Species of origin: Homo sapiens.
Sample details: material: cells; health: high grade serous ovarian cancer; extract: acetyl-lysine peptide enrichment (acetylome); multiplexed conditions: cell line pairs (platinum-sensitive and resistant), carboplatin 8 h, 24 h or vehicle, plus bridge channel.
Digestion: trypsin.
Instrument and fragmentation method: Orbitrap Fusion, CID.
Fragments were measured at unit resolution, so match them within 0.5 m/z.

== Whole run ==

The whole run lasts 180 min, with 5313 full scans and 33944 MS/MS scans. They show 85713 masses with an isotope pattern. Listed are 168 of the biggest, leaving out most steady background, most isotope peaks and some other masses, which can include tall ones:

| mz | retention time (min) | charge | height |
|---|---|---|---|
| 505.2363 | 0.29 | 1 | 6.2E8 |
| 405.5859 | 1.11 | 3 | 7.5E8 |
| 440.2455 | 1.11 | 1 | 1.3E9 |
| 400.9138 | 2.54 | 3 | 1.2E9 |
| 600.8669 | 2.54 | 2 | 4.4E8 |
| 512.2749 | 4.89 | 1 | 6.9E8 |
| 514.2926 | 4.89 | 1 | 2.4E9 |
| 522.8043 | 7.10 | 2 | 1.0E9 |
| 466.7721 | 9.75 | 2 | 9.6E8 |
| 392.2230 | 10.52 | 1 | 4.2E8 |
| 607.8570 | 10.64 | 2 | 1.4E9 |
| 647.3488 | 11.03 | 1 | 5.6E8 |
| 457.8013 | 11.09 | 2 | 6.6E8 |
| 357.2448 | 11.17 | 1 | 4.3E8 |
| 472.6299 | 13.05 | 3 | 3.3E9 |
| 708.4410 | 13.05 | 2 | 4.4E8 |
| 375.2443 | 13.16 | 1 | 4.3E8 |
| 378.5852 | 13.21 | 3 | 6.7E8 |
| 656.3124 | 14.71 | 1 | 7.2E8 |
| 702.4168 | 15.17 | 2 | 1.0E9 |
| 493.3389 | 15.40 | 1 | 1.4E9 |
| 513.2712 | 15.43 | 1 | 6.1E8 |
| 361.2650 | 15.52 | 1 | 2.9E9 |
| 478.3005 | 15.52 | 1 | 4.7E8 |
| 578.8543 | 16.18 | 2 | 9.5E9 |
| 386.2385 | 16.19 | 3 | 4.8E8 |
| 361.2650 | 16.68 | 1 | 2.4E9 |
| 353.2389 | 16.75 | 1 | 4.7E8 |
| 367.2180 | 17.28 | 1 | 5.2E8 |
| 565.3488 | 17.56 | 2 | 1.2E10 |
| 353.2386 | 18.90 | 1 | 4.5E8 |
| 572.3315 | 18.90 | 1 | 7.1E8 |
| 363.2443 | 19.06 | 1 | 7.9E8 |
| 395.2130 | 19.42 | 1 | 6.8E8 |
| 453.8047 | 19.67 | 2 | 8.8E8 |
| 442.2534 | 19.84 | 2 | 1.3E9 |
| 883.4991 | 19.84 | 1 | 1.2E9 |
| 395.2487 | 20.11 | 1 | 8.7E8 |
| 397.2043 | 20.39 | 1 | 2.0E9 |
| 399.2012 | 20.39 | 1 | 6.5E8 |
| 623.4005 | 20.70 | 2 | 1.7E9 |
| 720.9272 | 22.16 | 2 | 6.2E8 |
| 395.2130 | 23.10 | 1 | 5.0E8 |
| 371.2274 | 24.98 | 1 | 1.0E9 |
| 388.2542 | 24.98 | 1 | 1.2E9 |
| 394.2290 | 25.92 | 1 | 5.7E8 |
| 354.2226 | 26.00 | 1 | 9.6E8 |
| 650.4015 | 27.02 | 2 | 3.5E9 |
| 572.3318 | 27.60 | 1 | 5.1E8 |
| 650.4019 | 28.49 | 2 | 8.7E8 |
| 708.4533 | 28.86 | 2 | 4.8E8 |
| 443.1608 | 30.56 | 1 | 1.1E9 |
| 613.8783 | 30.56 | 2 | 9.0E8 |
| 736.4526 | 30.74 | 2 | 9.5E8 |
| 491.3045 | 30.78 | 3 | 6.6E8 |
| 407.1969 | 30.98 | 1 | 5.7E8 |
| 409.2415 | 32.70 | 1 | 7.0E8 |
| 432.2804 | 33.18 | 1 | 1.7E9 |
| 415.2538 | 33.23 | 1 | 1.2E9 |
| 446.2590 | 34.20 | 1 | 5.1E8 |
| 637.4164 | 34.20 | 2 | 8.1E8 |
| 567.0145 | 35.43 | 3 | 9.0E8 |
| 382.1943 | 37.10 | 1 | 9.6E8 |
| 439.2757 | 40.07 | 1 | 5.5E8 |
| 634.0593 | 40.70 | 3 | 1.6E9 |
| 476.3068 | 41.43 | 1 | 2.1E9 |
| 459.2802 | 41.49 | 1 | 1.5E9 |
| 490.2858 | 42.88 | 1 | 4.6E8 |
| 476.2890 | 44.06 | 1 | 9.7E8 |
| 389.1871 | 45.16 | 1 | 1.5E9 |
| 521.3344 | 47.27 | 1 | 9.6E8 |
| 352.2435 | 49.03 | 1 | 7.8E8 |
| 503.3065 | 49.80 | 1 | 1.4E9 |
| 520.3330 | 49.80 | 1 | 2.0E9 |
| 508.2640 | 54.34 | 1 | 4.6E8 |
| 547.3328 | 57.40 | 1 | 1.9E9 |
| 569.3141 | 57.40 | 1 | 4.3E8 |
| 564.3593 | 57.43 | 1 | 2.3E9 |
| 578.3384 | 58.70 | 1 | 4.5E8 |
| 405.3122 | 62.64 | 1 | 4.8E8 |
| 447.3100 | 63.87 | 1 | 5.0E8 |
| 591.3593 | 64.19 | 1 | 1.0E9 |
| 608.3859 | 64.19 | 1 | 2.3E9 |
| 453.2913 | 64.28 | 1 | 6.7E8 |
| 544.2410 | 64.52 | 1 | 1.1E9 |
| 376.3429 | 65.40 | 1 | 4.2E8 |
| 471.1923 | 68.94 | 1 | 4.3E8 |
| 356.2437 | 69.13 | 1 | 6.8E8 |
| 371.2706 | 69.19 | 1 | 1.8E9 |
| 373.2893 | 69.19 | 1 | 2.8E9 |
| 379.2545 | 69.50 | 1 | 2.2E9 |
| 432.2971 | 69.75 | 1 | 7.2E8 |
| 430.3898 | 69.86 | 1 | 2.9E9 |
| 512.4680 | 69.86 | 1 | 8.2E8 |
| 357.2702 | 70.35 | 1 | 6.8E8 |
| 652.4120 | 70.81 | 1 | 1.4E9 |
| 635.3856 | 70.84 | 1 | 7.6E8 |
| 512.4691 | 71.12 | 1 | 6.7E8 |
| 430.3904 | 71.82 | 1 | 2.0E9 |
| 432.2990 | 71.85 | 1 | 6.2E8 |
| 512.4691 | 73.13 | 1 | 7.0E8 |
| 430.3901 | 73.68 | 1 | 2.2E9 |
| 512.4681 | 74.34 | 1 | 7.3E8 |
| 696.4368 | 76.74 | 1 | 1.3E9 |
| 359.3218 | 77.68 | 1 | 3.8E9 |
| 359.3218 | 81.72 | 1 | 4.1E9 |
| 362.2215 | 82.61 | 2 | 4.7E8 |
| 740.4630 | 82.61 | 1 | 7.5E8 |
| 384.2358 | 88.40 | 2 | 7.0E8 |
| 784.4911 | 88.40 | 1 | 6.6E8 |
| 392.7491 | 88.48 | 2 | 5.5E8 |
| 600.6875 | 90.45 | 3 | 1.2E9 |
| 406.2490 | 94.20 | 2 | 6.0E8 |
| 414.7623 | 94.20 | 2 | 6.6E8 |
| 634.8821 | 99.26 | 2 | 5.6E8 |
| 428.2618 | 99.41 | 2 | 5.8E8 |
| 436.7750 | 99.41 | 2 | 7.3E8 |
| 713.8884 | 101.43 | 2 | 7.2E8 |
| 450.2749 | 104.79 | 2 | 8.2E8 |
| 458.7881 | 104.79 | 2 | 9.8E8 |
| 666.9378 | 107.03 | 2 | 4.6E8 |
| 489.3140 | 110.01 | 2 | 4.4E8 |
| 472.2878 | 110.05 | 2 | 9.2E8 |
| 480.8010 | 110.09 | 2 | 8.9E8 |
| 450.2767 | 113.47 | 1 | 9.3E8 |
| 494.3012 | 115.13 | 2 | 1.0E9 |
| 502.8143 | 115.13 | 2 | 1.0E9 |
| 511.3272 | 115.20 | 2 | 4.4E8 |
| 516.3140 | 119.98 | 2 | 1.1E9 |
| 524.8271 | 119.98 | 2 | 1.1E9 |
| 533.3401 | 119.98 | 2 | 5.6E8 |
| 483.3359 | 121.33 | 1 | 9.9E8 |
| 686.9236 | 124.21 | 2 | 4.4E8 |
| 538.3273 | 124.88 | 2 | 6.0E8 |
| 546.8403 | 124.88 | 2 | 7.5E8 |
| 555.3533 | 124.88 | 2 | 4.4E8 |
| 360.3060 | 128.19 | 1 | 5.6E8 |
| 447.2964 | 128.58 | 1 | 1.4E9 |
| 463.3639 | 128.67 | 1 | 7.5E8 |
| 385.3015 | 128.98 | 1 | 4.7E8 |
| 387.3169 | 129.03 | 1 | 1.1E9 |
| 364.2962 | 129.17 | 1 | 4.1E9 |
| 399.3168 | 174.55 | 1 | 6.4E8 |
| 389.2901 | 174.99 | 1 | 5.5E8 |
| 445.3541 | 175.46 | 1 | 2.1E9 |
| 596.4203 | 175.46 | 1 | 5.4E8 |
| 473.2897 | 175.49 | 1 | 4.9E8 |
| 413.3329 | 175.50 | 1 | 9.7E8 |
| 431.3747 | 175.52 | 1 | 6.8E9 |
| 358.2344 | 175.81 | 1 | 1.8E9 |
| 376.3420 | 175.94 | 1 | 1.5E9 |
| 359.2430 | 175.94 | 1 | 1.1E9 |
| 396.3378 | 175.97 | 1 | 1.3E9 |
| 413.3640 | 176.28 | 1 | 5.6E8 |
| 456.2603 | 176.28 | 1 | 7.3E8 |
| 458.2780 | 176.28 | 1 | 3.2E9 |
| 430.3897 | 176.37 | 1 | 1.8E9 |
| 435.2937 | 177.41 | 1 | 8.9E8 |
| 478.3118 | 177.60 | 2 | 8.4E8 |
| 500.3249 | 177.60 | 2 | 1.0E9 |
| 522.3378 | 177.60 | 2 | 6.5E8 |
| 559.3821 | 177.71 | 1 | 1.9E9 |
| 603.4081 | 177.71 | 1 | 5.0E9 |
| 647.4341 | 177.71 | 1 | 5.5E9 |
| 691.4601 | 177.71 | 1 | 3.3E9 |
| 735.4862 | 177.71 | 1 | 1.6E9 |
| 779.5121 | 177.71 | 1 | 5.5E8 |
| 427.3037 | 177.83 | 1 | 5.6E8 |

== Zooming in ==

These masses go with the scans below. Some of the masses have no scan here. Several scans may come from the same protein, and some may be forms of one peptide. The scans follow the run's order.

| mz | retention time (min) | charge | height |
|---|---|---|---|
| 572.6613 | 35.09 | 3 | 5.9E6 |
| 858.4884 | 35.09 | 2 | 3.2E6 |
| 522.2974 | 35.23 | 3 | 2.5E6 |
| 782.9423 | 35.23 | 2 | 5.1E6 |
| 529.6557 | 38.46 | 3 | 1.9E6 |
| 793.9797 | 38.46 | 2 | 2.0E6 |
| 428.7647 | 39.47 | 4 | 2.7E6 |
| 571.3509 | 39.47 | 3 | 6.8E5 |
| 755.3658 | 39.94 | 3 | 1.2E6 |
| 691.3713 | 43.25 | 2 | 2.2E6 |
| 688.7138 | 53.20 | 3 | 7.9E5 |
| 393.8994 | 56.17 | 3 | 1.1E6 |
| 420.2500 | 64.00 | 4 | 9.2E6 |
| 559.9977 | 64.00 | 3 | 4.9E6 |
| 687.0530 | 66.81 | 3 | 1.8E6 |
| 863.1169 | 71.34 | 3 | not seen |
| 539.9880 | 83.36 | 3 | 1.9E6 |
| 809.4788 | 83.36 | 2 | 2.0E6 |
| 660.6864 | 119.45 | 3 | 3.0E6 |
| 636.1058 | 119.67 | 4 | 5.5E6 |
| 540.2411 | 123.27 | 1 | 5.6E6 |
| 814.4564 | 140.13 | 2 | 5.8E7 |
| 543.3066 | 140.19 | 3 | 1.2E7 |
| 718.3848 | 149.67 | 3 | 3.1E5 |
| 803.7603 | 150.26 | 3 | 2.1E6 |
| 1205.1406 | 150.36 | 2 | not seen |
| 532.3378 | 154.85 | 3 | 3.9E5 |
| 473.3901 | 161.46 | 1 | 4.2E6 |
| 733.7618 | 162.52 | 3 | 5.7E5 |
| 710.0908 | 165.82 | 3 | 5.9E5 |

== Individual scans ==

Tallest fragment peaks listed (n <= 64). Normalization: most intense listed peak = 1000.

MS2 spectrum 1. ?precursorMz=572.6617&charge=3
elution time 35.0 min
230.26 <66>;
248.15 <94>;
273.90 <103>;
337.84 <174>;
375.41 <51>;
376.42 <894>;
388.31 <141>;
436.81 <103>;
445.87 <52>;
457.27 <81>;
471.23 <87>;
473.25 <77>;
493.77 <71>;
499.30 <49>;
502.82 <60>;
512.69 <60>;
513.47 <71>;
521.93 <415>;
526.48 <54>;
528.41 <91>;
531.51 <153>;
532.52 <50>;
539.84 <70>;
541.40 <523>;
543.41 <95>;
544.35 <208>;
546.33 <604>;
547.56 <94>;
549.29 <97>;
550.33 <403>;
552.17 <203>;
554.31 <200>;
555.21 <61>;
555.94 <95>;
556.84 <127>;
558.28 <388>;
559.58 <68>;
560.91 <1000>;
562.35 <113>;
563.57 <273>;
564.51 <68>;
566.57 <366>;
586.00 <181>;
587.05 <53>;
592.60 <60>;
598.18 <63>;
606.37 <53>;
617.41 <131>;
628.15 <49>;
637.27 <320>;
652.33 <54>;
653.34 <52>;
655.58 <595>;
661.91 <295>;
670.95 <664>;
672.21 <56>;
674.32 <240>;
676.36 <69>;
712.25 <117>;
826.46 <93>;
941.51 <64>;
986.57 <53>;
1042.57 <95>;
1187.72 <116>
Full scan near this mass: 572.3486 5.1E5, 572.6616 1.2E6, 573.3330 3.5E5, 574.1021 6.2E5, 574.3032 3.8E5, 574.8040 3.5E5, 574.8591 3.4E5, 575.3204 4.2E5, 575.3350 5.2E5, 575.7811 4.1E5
Peptide call: [+229.1629]-GGLSPANDTGAK[+42.0106]K[+229.1629]
Assignment confidence: 0.99
Assigned peaks: y1 at 376.42, y2 at 546.33, y2++ at 273.90, y3 at 617.41, y4 at 674.32, y4++ at 337.84, y5++ at 388.31, y6++ at 445.87, y7++ at 502.82, b3 at 457.27, b4 at 544.35, b6 at 712.25, b7 at 826.46, b8 at 941.51, b8++ at 471.23, b9 at 1042.57, b9++ at 521.93, b10++ at 550.33, b11++ at 586.00, b12++ at 670.95, y2-H2O at 528.41, y6-H2O++ at 436.81, y7-H2O at 986.57, y7-H2O++ at 493.77, b9-H2O++ at 512.69, b10-H2O++ at 541.40, b12-H2O++ at 661.91, parent-H2O+++ at 566.57

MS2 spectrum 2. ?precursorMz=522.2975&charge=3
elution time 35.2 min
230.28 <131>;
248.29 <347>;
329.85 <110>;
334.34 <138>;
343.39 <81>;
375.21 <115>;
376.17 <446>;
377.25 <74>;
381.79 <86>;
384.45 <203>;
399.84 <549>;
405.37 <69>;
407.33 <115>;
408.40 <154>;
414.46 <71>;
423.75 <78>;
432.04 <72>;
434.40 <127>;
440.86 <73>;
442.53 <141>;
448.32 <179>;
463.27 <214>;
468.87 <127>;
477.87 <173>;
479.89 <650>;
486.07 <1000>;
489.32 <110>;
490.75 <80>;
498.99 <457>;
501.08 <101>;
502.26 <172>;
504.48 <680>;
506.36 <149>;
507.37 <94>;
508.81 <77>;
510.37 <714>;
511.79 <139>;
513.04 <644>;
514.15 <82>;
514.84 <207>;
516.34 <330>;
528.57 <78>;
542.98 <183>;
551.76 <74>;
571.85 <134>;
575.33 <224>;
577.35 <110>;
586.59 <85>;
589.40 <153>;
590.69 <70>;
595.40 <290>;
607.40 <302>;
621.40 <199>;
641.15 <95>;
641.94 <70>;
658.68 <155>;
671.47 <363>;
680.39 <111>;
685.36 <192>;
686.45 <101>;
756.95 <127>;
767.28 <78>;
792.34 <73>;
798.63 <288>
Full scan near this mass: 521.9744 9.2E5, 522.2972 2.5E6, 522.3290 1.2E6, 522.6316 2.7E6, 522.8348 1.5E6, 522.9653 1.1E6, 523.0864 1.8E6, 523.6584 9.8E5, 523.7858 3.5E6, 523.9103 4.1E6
Peptide call: [+229.1629]-TPSK[+42.0106]LC[+57.0215]SGSK[+229.1629]
Assignment confidence: 0.95
Assigned peaks: y1 at 376.17, y2 at 463.27, y4 at 607.40, y5 at 767.28, y5++ at 384.45, y6++ at 440.86, b4 at 685.36, b4++ at 343.39, b5 at 798.63, b5++ at 399.84, b6++ at 479.89, b8++ at 551.76, b9++ at 595.40, y3-H2O at 502.26, parent-H2O+++ at 516.34, y1 13C at 377.25, b4 13C at 686.45

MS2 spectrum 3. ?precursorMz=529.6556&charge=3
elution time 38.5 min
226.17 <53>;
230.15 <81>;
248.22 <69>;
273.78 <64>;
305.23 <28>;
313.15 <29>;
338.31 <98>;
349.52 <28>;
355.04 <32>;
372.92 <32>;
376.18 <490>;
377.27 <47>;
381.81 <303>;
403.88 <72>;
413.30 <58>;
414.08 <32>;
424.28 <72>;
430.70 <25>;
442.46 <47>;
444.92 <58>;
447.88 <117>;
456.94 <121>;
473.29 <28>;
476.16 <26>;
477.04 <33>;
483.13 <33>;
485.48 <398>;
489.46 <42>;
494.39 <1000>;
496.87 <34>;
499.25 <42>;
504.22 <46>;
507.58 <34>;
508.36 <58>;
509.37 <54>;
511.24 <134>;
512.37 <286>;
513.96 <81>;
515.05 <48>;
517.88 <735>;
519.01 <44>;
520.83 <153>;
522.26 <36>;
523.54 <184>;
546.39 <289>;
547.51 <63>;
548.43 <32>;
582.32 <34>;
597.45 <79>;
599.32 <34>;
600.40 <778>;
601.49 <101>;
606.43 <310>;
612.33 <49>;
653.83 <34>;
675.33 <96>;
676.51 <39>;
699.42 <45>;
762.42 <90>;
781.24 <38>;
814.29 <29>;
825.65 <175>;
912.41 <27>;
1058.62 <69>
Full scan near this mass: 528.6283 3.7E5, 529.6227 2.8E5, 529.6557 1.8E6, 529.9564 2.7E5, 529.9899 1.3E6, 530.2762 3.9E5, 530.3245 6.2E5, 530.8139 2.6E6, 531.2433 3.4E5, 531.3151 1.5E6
Peptide call: [+229.1629]-GVTLPGASEGIK[+229.1629]
Assignment confidence: 0.99
Assigned peaks: y1 at 376.18, y2 at 489.46, y3 at 546.39, y4 at 675.33, y4++ at 338.31, y5 at 762.42, y5++ at 381.81, y8++ at 494.39, b4 at 600.40, b7 at 825.65, b7++ at 413.30, b8 at 912.41, b8++ at 456.94, b11++ at 606.43, y8-H2O++ at 485.48, b4-H2O at 582.32, b8-H2O++ at 447.88, b9-H2O++ at 512.37, parent-H2O+++ at 523.54, y1 13C at 377.27, y3 13C at 547.51, y4 13C at 676.51

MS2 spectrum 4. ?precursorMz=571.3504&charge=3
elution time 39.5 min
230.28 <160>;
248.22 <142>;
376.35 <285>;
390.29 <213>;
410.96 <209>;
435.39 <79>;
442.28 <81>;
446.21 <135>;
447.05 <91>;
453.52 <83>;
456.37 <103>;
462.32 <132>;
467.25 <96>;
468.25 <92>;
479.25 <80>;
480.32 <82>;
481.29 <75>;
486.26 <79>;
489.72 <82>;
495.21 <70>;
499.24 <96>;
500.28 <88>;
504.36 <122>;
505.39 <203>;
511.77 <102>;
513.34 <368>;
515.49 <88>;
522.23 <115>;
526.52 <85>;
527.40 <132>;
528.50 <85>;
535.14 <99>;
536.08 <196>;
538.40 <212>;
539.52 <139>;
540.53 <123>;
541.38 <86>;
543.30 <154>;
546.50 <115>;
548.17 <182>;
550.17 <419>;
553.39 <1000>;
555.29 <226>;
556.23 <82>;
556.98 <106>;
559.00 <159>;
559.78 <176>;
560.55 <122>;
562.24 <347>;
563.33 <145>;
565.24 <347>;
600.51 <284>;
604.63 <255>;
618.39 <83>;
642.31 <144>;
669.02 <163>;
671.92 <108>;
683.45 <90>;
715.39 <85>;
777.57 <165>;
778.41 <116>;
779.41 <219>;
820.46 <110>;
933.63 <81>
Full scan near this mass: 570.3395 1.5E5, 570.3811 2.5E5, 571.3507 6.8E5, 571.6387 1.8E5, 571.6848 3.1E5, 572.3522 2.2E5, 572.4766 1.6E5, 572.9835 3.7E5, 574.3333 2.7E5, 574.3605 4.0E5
Peptide call: [+229.1629]-GLLVAHLHEHK[+229.1629]
Assignment confidence: 0.99
Assigned peaks: y1 at 376.35, y3 at 642.31, y4 at 779.41, y6++ at 515.49, b5 at 683.45, b6 at 820.46, b6++ at 410.96, b7 at 933.63, b7++ at 467.25, b8++ at 536.08, b10++ at 669.02, y2 or b3 at 513.34, y8++ or b9++ at 600.51, parent-H2O+++ at 565.24

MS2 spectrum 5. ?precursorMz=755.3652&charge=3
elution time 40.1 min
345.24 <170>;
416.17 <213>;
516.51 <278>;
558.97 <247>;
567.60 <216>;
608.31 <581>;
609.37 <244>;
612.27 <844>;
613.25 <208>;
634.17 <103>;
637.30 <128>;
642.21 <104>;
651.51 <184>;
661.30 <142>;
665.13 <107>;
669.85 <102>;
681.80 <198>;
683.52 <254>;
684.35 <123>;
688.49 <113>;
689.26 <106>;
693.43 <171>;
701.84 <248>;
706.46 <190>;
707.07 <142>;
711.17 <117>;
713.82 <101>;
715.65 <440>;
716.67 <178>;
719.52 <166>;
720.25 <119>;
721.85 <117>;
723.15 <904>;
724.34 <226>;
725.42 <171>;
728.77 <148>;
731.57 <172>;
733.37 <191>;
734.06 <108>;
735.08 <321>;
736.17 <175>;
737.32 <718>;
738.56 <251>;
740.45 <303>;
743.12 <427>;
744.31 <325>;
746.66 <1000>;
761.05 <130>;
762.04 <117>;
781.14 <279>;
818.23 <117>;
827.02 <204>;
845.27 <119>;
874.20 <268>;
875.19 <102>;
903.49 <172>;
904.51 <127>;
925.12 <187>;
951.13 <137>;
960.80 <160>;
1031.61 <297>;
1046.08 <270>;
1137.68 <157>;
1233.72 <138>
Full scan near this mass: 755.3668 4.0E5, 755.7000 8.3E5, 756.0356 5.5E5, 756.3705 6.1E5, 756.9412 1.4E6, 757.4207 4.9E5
Peptide call: [+229.1629]-TEQQESDSVQC[+57.0215]MPVAK[+42.0106]R
Assignment confidence: 0.99
Assigned peaks: y2 at 345.24, y3 at 416.17, y5 at 612.27, y6 at 743.12, y7 at 903.49, y8 at 1031.61, y8++ at 516.51, b5 at 845.27, b8++ at 567.60, b12++ at 827.02, b14++ at 925.12, b9-H2O++ at 608.31, y5 13C at 613.25, y7 13C at 904.51

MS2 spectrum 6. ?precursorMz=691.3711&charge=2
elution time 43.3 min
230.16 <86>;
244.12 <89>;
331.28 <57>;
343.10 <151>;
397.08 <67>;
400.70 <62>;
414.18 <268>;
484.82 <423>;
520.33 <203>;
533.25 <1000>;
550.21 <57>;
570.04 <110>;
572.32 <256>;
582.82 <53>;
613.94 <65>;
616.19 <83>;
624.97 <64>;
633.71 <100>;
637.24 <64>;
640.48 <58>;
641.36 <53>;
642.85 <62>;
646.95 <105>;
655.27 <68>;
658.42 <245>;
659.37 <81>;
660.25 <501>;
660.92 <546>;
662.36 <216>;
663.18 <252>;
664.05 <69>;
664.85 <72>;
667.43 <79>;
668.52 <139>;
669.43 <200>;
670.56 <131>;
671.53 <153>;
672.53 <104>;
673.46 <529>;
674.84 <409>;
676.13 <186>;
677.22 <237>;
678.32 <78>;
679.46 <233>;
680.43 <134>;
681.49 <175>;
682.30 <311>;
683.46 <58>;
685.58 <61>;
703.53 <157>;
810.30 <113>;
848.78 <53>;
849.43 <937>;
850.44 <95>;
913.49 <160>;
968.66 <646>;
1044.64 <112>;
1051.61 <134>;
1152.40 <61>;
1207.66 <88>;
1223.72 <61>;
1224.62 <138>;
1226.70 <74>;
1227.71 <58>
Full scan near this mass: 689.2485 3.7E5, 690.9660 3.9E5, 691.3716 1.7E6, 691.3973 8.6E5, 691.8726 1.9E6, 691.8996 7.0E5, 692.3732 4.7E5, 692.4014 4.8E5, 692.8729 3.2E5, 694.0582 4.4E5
Peptide call: [+229.1629]-TSDK[+42.0106]PLMYR
Assignment confidence: 0.99
Assigned peaks: y5 at 679.46, y6 at 849.43, y8 at 1051.61, b1 at 331.28, b3 at 533.25, b5++ at 400.70, b6 at 913.49, b7 at 1044.64, b8 at 1207.66, y5-NH3 at 662.36, parent-H2O++ at 682.30, y5 13C at 680.43, y6 13C at 850.44

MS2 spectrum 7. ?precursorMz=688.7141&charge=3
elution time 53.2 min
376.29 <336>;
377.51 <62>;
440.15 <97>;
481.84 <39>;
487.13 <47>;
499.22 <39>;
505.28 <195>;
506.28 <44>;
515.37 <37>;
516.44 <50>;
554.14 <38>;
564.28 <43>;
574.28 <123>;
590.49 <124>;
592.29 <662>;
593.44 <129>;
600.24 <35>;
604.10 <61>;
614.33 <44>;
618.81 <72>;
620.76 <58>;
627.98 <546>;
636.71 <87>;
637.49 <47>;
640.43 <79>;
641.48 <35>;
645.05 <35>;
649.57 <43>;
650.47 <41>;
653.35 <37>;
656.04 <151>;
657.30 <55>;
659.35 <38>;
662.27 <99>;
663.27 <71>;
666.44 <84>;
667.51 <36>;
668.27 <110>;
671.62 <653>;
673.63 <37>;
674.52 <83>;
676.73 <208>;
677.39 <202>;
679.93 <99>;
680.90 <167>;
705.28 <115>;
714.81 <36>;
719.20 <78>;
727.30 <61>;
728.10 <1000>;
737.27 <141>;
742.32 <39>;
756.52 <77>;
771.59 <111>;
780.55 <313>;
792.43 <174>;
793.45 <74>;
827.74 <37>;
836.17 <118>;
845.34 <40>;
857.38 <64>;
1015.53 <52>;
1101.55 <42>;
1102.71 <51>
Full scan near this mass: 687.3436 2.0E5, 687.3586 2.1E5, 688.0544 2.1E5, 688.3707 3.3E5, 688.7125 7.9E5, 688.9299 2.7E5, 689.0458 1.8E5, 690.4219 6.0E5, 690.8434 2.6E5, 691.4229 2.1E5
Peptide call: [+229.1629]-GVEVGADTGSK[+42.0106]SISEK[+229.1629]
Assignment confidence: 0.99
Assigned peaks: y1 at 376.29, y2 at 505.28, y3 at 592.29, y4 at 705.28, y5 at 792.43, y10++ at 662.27, b3 at 515.37, b4 at 614.33, b6 at 742.32, b7 at 857.38, b9 at 1015.53, b11++ at 636.71, b13++ at 737.27, b14++ at 780.55, y3-H2O at 574.28, b11-H2O++ at 627.98, b13-H2O++ at 728.10, b14-H2O++ at 771.59, y2 13C at 506.28, y3 13C at 593.44, y5 13C at 793.45

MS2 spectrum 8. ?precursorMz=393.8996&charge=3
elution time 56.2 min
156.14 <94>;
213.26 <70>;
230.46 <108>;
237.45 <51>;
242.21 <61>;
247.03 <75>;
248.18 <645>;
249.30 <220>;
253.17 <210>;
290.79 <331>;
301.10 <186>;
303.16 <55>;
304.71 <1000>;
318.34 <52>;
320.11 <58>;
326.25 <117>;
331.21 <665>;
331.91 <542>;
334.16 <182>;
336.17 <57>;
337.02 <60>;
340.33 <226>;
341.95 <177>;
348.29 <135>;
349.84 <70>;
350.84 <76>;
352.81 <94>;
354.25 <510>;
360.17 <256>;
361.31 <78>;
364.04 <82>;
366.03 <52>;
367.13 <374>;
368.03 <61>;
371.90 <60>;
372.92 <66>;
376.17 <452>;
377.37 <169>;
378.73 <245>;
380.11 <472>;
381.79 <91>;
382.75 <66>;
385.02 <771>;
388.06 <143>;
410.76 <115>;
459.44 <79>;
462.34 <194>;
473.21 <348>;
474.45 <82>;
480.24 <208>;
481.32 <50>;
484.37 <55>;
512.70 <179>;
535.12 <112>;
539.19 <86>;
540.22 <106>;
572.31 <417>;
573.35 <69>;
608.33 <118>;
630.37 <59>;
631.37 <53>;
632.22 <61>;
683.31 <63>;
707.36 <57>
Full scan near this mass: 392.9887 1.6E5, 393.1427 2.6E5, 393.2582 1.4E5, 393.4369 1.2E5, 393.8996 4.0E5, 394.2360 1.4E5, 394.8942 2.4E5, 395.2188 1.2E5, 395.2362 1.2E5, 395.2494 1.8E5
Peptide call: [+229.1629]-HLQVIFGH
Assignment confidence: 0.99
Assigned peaks: y1 at 156.14, y3 at 360.17, y4 at 473.21, y5 at 572.31, y6++ at 350.84, b1 at 367.13, b2 at 480.24, b3 at 608.33, b3++ at 304.71, b4 at 707.36, b4++ at 354.25, b5++ at 410.76, b6++ at 484.37, b7++ at 512.70, y6-NH3 at 683.31, b2-H2O at 462.34, parent-H2O+++ at 388.06, y3 13C at 361.31, b1 13C at 368.03, b2 13C at 481.32, y5 13C at 573.35

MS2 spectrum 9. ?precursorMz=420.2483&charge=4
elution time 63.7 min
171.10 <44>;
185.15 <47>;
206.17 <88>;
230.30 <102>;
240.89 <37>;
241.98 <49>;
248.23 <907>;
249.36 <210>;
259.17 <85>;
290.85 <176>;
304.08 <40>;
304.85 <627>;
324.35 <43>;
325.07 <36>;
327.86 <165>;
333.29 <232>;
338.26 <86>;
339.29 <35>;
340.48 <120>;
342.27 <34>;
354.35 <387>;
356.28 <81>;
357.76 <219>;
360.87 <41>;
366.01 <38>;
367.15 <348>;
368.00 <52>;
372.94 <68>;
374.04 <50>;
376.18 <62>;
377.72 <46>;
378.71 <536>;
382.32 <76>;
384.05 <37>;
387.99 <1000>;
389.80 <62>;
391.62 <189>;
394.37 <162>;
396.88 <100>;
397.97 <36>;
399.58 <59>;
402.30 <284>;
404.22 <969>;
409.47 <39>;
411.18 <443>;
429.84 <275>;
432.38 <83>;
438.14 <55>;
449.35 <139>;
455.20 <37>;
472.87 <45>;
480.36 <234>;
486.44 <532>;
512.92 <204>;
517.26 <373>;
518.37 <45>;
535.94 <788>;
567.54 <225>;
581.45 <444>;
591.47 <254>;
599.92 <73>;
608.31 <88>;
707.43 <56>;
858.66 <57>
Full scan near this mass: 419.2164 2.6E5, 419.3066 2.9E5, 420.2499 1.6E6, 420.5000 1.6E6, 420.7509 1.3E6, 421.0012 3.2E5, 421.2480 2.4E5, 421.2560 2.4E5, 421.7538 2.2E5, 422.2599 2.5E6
Relative to scan 8, the neutral mass is about 498.29 Da heavier. Shared peaks include scan 8's b1, b2, b3, b3++, b4, b4++, b5++ and b7++. Shifted by that mass, divided by the ion's charge: that scan's y6++ to 599.92 (y11++ here).
Peptide call: [+229.1629]-HLQVIFGHLAASR
Assignment confidence: 0.99
Assigned peaks: y3 at 333.29, y4 at 404.22, y5 at 517.26, y5++ at 259.17, y6++ at 327.86, y7++ at 356.28, y8++ at 429.84, y9++ at 486.44, y10++ at 535.94, y10+++ at 357.76, y11++ at 599.92, b1 at 367.15, b2 at 480.36, b3 at 608.31, b3++ at 304.85, b4 at 707.43, b4++ at 354.35, b5++ at 411.18, b7++ at 512.92, b8++ at 581.45, b8+++ at 387.99, b10+++ at 449.35, b1 13C at 368.00, y5 13C at 518.37

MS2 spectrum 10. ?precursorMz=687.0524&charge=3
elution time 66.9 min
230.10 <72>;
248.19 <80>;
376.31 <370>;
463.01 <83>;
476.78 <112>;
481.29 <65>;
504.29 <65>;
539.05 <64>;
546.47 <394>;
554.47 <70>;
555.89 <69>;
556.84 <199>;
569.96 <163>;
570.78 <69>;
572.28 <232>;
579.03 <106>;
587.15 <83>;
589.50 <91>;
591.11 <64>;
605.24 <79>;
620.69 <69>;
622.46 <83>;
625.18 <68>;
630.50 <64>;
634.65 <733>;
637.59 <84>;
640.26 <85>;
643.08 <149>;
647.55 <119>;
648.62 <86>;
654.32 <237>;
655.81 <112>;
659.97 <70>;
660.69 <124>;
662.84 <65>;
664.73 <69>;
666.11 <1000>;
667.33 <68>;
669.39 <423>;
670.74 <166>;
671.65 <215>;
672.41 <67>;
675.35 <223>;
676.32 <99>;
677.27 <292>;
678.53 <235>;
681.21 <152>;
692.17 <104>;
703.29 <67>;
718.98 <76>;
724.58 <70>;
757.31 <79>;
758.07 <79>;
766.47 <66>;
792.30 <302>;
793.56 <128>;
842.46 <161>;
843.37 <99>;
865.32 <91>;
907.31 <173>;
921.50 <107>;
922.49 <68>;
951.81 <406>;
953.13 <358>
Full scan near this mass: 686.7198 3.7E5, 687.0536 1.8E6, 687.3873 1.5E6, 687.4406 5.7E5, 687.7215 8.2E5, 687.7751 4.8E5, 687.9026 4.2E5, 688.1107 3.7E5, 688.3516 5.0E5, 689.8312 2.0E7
Peptide call: [+229.1629]-RPLPATSWEDMK[+42.0106]K[+229.1629]
Assignment confidence: 0.99
Assigned peaks: y1 at 376.31, y2 at 546.47, y3 at 677.27, y4 at 792.30, y5 at 921.50, y6++ at 554.47, b6 at 865.32, b7++ at 476.78, b8++ at 569.96, b9++ at 634.65, b10++ at 692.17, b11++ at 757.31, b12++ at 842.46, parent-H2O+++ at 681.21, y5 13C at 922.49

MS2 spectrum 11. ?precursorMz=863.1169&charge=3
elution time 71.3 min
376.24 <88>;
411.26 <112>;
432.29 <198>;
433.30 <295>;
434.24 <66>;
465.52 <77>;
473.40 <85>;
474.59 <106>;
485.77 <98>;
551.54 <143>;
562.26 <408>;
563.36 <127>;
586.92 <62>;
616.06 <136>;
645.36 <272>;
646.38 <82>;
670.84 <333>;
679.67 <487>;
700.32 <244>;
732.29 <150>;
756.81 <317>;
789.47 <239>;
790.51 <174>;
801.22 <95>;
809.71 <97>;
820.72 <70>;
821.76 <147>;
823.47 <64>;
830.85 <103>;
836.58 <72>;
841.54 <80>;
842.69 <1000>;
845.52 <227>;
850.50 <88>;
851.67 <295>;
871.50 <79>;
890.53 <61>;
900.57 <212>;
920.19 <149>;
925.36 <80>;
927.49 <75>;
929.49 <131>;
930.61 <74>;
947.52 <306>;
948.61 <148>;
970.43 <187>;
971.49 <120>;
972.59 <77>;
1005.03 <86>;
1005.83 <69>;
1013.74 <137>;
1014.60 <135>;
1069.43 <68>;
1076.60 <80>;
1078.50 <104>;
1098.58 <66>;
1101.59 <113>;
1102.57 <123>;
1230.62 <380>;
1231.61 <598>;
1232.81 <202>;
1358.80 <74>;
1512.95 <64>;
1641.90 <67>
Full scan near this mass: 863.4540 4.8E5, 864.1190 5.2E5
Peptide call: [+229.1629]-GATGEPEVMEPALEGTGK[+42.0106]EGK[+229.1629]
Assignment confidence: 0.99
Assigned peaks: y1 at 376.24, y2 at 433.30, y3 at 562.26, y4 at 732.29, y5 at 789.47, y6 at 890.53, y7 at 947.52, y8 at 1076.60, y11++ at 679.67, y13++ at 809.71, b5 at 645.36, b7 at 871.50, b8 at 970.43, b8++ at 485.77, b9 at 1101.59, b10 at 1230.62, b12++ at 700.32, b13++ at 756.81, b18++ at 1013.74, b19++ at 1078.50, y7-H2O at 929.49, b10++ or y15+++ at 616.06, y11-H2O++ or y11-NH3++ at 670.84, y2 13C at 434.24, y3 13C at 563.36, b5 13C at 646.38, y7-H2O 13C at 930.61, y7 13C at 948.61, b8 13C at 971.49

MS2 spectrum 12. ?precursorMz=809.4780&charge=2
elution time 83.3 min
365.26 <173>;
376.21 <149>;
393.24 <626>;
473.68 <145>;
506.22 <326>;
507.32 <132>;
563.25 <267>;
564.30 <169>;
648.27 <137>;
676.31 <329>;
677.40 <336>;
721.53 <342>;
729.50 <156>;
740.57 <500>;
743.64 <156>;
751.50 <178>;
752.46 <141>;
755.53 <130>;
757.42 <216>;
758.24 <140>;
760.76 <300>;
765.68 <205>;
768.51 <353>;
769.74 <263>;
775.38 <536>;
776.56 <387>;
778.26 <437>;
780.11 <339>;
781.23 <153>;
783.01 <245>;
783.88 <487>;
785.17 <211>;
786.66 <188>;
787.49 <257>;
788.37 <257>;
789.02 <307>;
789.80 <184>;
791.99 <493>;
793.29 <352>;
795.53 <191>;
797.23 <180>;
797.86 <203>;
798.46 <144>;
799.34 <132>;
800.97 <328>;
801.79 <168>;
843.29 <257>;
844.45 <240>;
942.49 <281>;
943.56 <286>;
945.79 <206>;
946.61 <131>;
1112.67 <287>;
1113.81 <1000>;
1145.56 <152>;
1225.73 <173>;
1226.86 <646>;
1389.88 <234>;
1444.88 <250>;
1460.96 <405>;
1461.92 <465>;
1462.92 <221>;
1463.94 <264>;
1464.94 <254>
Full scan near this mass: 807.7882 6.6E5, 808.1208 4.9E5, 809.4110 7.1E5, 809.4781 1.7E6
Peptide call: [+229.1629]-YIGIVK[+42.0106]QAGLER
Assignment confidence: 0.98
Assigned peaks: y7 at 843.29, y8 at 942.49, y10 at 1112.67, y11 at 1225.73, b1 at 393.24, b2 at 506.22, b3 at 563.25, b4 at 676.31, b5 at 775.38, b5-H2O at 757.42, a1 at 365.26, a4 at 648.27, b2 13C at 507.32

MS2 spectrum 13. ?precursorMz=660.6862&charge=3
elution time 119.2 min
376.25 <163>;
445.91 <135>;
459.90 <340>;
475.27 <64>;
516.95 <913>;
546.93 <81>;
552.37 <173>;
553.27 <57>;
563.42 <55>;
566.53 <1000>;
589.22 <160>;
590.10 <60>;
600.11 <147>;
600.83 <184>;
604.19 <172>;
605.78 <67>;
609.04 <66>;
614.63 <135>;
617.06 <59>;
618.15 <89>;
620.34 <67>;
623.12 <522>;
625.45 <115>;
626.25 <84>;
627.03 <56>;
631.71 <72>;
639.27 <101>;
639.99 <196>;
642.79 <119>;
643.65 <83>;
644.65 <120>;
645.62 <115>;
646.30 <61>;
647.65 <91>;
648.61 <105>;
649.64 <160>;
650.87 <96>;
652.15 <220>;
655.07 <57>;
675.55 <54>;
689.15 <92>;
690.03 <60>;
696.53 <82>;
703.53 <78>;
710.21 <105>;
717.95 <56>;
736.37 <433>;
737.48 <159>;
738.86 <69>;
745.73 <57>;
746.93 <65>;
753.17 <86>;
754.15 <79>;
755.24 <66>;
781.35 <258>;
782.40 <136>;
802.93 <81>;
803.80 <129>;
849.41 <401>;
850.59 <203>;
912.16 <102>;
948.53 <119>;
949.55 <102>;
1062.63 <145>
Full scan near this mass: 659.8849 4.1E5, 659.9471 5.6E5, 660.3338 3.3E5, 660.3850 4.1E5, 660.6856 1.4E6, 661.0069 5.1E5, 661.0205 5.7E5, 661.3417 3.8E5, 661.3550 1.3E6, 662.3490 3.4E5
Peptide call: [+229.1629]-FWFAHNVLFNVSNR
Assignment confidence: 0.99
Assigned peaks: y3 at 376.25, y4 at 475.27, y5 at 589.22, y6 at 736.37, y7 at 849.41, y8 at 948.53, y9 at 1062.63, b2 at 563.42, b3 at 710.21, b4 at 781.35, b5++ at 459.90, b6++ at 516.95, b7++ at 566.53, b8++ at 623.12, b9++ at 696.53, y5 13C at 590.10, y6 13C at 737.48, b4 13C at 782.40, y7 13C at 850.59

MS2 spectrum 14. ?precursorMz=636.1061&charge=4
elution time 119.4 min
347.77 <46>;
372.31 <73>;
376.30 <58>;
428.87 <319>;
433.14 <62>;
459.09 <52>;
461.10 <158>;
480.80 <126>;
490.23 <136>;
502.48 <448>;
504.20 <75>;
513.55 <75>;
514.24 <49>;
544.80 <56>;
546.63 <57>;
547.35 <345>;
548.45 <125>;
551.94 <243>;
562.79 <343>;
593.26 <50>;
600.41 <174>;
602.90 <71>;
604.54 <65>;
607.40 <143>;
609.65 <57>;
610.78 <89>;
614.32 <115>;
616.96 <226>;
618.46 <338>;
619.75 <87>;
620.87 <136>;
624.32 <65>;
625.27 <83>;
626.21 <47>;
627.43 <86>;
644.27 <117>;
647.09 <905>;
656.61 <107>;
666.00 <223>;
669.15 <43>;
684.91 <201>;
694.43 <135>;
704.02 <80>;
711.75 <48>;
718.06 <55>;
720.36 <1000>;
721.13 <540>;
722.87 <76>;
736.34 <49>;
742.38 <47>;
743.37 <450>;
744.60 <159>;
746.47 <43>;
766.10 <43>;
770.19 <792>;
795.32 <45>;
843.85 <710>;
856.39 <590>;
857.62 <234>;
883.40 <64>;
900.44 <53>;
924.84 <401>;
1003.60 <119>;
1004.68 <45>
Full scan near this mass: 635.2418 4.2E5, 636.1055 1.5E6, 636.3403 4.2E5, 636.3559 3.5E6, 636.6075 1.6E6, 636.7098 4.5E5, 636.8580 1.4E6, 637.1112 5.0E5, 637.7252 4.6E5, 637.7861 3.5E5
Peptide call: [+229.1629]-TTPDVIFVFGFRTHFGGGK[+229.1629]
Assignment confidence: 0.99
Assigned peaks: y1 at 376.30, y2 at 433.14, y3 at 490.23, y4 at 547.35, y5 at 694.43, y8++ at 544.80, y9++ at 618.46, y10++ at 647.09, y11++ at 720.36, y11+++ at 480.80, y12++ at 770.19, y13++ at 843.85, y13+++ at 562.79, y14+++ at 600.41, b4 at 644.27, b5 at 743.37, b7 at 1003.60, b8++ at 551.94, b9++ at 625.27, b14++ at 924.84, b16+++ at 684.91, b6 or b13++ at 856.39, y4 13C at 548.45, b7 13C at 1004.68

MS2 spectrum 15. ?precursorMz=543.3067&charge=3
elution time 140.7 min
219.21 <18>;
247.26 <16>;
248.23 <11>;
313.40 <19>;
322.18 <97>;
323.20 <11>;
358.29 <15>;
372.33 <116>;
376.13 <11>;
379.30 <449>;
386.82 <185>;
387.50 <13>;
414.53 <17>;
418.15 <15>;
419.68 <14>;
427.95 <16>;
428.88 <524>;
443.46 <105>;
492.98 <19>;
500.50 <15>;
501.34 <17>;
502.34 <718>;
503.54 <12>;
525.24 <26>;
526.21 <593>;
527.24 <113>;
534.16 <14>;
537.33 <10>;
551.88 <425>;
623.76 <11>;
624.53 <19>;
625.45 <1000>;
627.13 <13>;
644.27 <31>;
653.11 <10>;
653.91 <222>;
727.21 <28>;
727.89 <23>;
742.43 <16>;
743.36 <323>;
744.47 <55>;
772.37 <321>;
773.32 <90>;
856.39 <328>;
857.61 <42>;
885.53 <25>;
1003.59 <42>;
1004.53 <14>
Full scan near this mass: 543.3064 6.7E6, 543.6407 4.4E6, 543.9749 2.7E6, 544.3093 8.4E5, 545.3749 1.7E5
Relative to scan 14, the neutral mass is about 913.50 Da lighter. Shared peaks include that scan's b4, b5, b7 and b8++. Shifted by that mass, divided by the ion's charge: that scan's y13++ to 386.82 (y6++ here).
Peptide call: [+229.1629]-TTPDVIFVFGFR
Assignment confidence: 0.99
Assigned peaks: y2 at 322.18, y3 at 379.30, y4 at 526.21, y6 at 772.37, y6++ at 386.82, y7 at 885.53, y7++ at 443.46, b4 at 644.27, b5 at 743.36, b5++ at 372.33, b6 at 856.39, b6++ at 428.88, b7 at 1003.59, b7++ at 502.34, b8++ at 551.88, b10++ at 653.91, b11++ at 727.21, y5 or b9++ at 625.45, y4 13C at 527.24, b5 13C at 744.47, y6 13C at 773.32, b7 13C at 1004.53

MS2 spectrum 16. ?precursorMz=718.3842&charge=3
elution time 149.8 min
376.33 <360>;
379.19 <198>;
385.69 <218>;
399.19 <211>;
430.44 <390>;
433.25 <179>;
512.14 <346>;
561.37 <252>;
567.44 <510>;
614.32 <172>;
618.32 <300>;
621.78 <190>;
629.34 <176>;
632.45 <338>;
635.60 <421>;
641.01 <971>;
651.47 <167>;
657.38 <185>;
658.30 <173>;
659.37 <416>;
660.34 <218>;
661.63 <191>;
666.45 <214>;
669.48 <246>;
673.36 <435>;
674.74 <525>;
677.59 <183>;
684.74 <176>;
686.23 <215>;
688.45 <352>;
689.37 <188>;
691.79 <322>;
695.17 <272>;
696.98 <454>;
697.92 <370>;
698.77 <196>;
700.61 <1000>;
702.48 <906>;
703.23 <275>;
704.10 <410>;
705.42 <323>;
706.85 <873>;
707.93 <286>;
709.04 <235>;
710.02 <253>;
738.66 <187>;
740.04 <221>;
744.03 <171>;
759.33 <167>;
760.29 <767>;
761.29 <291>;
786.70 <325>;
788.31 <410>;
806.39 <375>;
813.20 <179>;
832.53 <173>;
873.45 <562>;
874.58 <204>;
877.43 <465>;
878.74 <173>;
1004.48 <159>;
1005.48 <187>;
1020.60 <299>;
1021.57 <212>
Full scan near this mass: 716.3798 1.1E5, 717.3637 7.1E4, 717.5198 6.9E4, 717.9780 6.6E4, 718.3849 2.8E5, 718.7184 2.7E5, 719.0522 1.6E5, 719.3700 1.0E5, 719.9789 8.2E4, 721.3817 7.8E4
Peptide call: [+229.1629]-SMIGSTAQQFLTFLSHR
Assignment confidence: 0.99
Assigned peaks: y3 at 399.19, y4 at 512.14, y5 at 659.37, y6 at 760.29, y7 at 873.45, y8 at 1020.60, y11++ at 674.74, b3 at 561.37, b4 at 618.32, b5 at 705.42, b6 at 806.39, b7 at 877.43, b8 at 1005.48, b9++ at 567.44, b10++ at 641.01, b11-H2O++ at 688.45, y5 13C at 660.34, y6 13C at 761.29, y7 13C at 874.58, y8 13C at 1021.57

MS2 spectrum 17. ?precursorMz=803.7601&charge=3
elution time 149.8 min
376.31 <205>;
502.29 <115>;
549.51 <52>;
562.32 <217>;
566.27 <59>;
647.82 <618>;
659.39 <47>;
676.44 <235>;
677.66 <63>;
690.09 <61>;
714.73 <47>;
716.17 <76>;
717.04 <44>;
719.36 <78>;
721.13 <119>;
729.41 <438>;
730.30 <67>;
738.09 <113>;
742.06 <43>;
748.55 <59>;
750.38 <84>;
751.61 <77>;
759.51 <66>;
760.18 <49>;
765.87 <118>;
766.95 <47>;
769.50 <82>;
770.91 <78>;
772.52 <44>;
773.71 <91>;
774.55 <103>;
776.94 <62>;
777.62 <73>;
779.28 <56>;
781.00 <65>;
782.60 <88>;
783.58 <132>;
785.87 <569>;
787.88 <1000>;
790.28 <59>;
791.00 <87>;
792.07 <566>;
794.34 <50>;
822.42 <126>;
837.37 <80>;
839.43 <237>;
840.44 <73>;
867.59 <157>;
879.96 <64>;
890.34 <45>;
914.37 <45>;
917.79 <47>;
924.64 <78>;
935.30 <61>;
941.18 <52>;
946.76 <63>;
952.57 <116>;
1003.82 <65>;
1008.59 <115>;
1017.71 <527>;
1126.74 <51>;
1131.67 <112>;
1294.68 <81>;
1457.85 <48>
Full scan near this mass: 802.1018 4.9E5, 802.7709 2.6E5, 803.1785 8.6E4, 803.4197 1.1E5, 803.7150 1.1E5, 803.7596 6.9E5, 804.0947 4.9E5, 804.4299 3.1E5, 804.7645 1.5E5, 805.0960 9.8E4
Peptide call: [+229.1629]-FGIGDGNLQYYLYNWK[+229.1629]
Assignment confidence: 0.99
Assigned peaks: y1 at 376.31, y2 at 562.32, y3 at 676.44, y4 at 839.43, y5 at 952.57, b5 at 719.36, b7 at 890.34, b8++ at 502.29, b9 at 1131.67, b9++ at 566.27, b10 at 1294.68, b10++ at 647.82, b11 at 1457.85, b11++ at 729.41, b12++ at 785.87, b13++ at 867.59, b14++ at 924.64, b15++ at 1017.71, y3-NH3 at 659.39, y4-NH3 at 822.42, b12-H2O++ at 776.94, y4 13C at 840.44

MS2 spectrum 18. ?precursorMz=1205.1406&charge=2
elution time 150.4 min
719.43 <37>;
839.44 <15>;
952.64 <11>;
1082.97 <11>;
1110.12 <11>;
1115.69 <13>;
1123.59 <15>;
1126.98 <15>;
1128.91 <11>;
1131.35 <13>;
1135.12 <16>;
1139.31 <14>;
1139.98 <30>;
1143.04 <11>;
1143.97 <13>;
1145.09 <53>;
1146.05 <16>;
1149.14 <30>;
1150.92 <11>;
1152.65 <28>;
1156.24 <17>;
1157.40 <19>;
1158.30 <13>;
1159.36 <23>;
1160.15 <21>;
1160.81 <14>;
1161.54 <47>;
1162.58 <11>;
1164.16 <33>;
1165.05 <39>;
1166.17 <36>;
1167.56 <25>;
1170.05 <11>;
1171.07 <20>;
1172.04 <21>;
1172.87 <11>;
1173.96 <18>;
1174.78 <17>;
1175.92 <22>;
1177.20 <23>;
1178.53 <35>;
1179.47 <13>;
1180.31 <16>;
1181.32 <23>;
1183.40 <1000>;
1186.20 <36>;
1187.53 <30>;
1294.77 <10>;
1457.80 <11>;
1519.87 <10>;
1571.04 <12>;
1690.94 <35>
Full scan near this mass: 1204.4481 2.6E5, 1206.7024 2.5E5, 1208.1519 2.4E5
Peptide call: [+229.1629]-FGIGDGNLQYYLYNWK[+229.1629]
Assignment confidence: 0.90
Assigned peaks: y11 at 1690.94, b5 at 719.43

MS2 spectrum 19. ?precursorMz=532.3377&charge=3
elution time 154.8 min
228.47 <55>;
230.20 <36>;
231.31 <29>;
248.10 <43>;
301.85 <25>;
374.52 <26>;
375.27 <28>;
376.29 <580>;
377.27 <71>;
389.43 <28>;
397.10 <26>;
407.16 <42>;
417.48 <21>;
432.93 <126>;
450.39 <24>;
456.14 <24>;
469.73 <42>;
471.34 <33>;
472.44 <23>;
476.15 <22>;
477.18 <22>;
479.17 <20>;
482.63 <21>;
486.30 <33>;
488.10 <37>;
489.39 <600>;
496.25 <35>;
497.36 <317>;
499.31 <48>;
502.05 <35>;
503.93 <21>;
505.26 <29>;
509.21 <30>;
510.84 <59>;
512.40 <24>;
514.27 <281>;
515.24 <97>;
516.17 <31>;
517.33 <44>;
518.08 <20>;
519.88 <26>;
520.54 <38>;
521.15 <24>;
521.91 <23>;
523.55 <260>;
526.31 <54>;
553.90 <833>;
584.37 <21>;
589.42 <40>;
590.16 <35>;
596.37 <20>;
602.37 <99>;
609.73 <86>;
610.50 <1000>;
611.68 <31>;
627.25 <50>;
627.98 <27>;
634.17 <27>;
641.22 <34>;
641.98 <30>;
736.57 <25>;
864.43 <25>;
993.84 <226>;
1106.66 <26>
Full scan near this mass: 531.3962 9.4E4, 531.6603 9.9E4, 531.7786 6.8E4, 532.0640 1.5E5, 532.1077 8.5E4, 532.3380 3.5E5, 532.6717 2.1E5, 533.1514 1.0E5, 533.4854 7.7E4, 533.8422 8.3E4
Peptide call: [+229.1629]-LRYTTEIIK[+229.1629]
Assignment confidence: 0.65
Alternatives: [+229.1629]-M[+15.9949]MQK[+229.1629]LLK[+229.1629] (0.30)
Different peptides fit this precursor.
Assigned peaks (first sequence): y1 at 376.29, y2 at 489.39, y3 at 602.37, b2 at 499.31, b5 at 864.43, b5++ at 432.93, b6 at 993.84, b6++ at 497.36, b7 at 1106.66, b7++ at 553.90, b8++ at 610.50, y1 13C at 377.27

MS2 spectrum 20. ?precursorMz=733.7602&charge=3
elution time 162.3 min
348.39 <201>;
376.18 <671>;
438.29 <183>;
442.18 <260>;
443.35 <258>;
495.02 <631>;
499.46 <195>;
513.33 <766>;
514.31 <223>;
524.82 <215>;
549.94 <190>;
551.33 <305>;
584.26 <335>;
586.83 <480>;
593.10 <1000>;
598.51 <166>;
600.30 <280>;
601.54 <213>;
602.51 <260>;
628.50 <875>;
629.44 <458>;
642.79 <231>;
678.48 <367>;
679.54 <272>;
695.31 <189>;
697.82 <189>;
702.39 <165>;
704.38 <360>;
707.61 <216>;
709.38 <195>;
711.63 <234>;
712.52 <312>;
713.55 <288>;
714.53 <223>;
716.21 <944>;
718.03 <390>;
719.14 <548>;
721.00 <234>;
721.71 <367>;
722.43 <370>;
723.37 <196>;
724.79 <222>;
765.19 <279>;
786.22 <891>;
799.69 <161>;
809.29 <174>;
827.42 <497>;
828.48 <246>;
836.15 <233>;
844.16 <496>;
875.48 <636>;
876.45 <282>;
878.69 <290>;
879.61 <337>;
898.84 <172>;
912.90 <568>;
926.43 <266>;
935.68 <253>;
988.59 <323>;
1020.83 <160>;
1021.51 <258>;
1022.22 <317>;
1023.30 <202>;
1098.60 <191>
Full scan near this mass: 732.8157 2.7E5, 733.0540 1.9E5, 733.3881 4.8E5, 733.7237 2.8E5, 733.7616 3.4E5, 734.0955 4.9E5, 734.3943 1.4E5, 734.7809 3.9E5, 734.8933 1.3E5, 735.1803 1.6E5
Peptide call: [+229.1629]-WIAFQILTAVDQAHK[+229.1629]
Assignment confidence: 0.99
Assigned peaks: y1 at 376.18, y2 at 513.33, y3 at 584.26, y4 at 712.52, y5 at 827.42, y6 at 926.43, y7++ at 499.46, y8 at 1098.60, y8++ at 549.94, y13++ at 836.15, b3 at 600.30, b5 at 875.48, b6 at 988.59, b7++ at 551.33, b13++ at 844.16, b14++ at 912.90, b9-H2O++ at 628.50, y2 13C at 514.31, y5 13C at 828.48, b5 13C at 876.45

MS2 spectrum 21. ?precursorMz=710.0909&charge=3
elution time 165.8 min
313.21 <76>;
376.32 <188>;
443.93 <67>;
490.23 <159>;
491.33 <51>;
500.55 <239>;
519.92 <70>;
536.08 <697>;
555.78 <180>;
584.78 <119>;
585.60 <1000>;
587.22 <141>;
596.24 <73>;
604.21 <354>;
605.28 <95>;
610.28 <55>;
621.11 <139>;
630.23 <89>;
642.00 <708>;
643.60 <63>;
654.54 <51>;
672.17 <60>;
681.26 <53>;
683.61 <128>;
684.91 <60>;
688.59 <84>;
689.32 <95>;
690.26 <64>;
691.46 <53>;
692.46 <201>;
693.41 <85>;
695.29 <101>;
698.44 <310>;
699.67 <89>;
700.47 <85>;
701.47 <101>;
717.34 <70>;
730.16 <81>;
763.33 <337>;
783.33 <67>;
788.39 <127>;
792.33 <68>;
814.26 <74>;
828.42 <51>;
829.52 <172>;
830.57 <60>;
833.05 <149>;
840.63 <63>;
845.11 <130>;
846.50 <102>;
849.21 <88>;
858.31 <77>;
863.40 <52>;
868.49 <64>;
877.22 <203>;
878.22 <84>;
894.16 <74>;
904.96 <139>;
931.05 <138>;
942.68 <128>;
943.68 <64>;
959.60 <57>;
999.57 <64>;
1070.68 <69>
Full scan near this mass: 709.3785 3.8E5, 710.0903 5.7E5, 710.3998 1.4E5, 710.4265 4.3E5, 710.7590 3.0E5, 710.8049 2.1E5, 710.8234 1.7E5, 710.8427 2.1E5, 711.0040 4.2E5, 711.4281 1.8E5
Peptide call: [+229.1629]-C[+57.0215]VGALVGLAVLELNNK[+229.1629]
Assignment confidence: 0.99
Assigned peaks: y1 at 376.32, y2 at 490.23, y3 at 604.21, y4 at 717.34, y5 at 846.50, y6 at 959.60, b6 at 829.52, b8 at 999.57, b8++ at 500.55, b9 at 1070.68, b9++ at 536.08, b10++ at 585.60, b11++ at 642.00, b13++ at 763.33, b15++ at 877.22, y5-H2O at 828.42, y3 13C at 605.28, b6 13C at 830.57

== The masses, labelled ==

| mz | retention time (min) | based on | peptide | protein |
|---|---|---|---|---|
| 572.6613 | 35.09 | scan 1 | [+229.1629]-GGLSPANDTGAK[+42.0106]K[+229.1629] | NMT1 |
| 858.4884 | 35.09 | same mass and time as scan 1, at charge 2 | [+229.1629]-GGLSPANDTGAK[+42.0106]K[+229.1629] | NMT1 |
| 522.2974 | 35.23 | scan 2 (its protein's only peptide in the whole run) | [+229.1629]-TPSK[+42.0106]LC[+57.0215]SGSK[+229.1629] | RBM27 (rests on one peptide) |
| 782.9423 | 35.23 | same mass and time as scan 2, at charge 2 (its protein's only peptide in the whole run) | [+229.1629]-TPSK[+42.0106]LC[+57.0215]SGSK[+229.1629] | RBM27 (rests on one peptide) |
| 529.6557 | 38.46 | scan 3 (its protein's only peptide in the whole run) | [+229.1629]-GVTLPGASEGIK[+229.1629] | SLC6A11 (rests on one peptide) |
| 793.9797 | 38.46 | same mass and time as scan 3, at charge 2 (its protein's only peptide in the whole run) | [+229.1629]-GVTLPGASEGIK[+229.1629] | SLC6A11 (rests on one peptide) |
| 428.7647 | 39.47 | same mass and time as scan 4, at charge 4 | [+229.1629]-GLLVAHLHEHK[+229.1629] | PIK3R4 |
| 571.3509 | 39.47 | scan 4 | [+229.1629]-GLLVAHLHEHK[+229.1629] | PIK3R4 |
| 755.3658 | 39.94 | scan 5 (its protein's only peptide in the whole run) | [+229.1629]-TEQQESDSVQC[+57.0215]MPVAK[+42.0106]R | NACC1 (rests on one peptide) |
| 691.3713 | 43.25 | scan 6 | [+229.1629]-TSDK[+42.0106]PLMYR | UBN2 |
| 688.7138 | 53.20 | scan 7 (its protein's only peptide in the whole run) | [+229.1629]-GVEVGADTGSK[+42.0106]SISEK[+229.1629] | CHD7 (rests on one peptide) |
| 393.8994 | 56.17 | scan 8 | [+229.1629]-HLQVIFGH | USP9X (or a close relative) |
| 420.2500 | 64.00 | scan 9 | [+229.1629]-HLQVIFGHLAASR | USP9X |
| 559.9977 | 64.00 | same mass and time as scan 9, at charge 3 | [+229.1629]-HLQVIFGHLAASR | USP9X |
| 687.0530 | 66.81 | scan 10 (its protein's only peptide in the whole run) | [+229.1629]-RPLPATSWEDMK[+42.0106]K[+229.1629] | ZCCHC9 (rests on one peptide) |
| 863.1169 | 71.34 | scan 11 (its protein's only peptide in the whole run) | [+229.1629]-GATGEPEVMEPALEGTGK[+42.0106]EGK[+229.1629] | NOL6 (rests on one peptide) |
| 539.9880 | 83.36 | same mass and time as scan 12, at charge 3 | [+229.1629]-YIGIVK[+42.0106]QAGLER | HNRNPF |
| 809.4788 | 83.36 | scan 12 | [+229.1629]-YIGIVK[+42.0106]QAGLER | HNRNPF |
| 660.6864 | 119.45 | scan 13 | [+229.1629]-FWFAHNVLFNVSNR | USP9X |
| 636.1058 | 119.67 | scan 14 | [+229.1629]-TTPDVIFVFGFRTHFGGGK[+229.1629] | RPS24 |
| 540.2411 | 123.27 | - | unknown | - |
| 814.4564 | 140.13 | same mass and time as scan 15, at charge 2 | [+229.1629]-TTPDVIFVFGFR | RPS24 |
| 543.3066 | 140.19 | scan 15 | [+229.1629]-TTPDVIFVFGFR | RPS24 |
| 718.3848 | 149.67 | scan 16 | [+229.1629]-SMIGSTAQQFLTFLSHR | INPPL1 |
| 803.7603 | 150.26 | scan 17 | [+229.1629]-FGIGDGNLQYYLYNWK[+229.1629] | NMT1 |
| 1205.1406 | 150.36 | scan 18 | [+229.1629]-FGIGDGNLQYYLYNWK[+229.1629] | NMT1 |
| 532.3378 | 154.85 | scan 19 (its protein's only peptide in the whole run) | [+229.1629]-LRYTTEIIK[+229.1629] (uncertain) | C1R, if the peptide is right (rests on one peptide) |
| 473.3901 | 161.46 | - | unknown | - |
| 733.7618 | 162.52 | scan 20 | [+229.1629]-WIAFQILTAVDQAHK[+229.1629] | PIK3R4 |
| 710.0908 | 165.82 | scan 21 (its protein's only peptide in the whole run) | [+229.1629]-C[+57.0215]VGALVGLAVLELNNK[+229.1629] | CTR9 (rests on one peptide) |

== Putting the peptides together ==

- Scans 1, 17 and 18: 2 peptides of Glycylpeptide N-tetradecanoyltransferase 1 (NMT1, P30419). These scans cover residues 44-56 and 467-482 of its 496 residues.
- Scans 4 and 20: 2 peptides of Phosphoinositide 3-kinase regulatory subunit 4 (PIK3R4, Q99570). These scans cover residues 127-141 and 983-993 of its 1358 residues.
- Scans 8, 9 and 13: 3 peptides of Ubiquitin carboxyl-terminal hydrolase 9X (USP9X, Q93008). These scans cover residues 1646-1658 and 2086-2099 of its 2554 residues. 1 of the peptides could also come from a close relative.
- Scans 14 and 15: 2 peptides of Small ribosomal subunit protein eS24 (RPS24, P62847). These scans cover residues 50-68 of its 133 residues.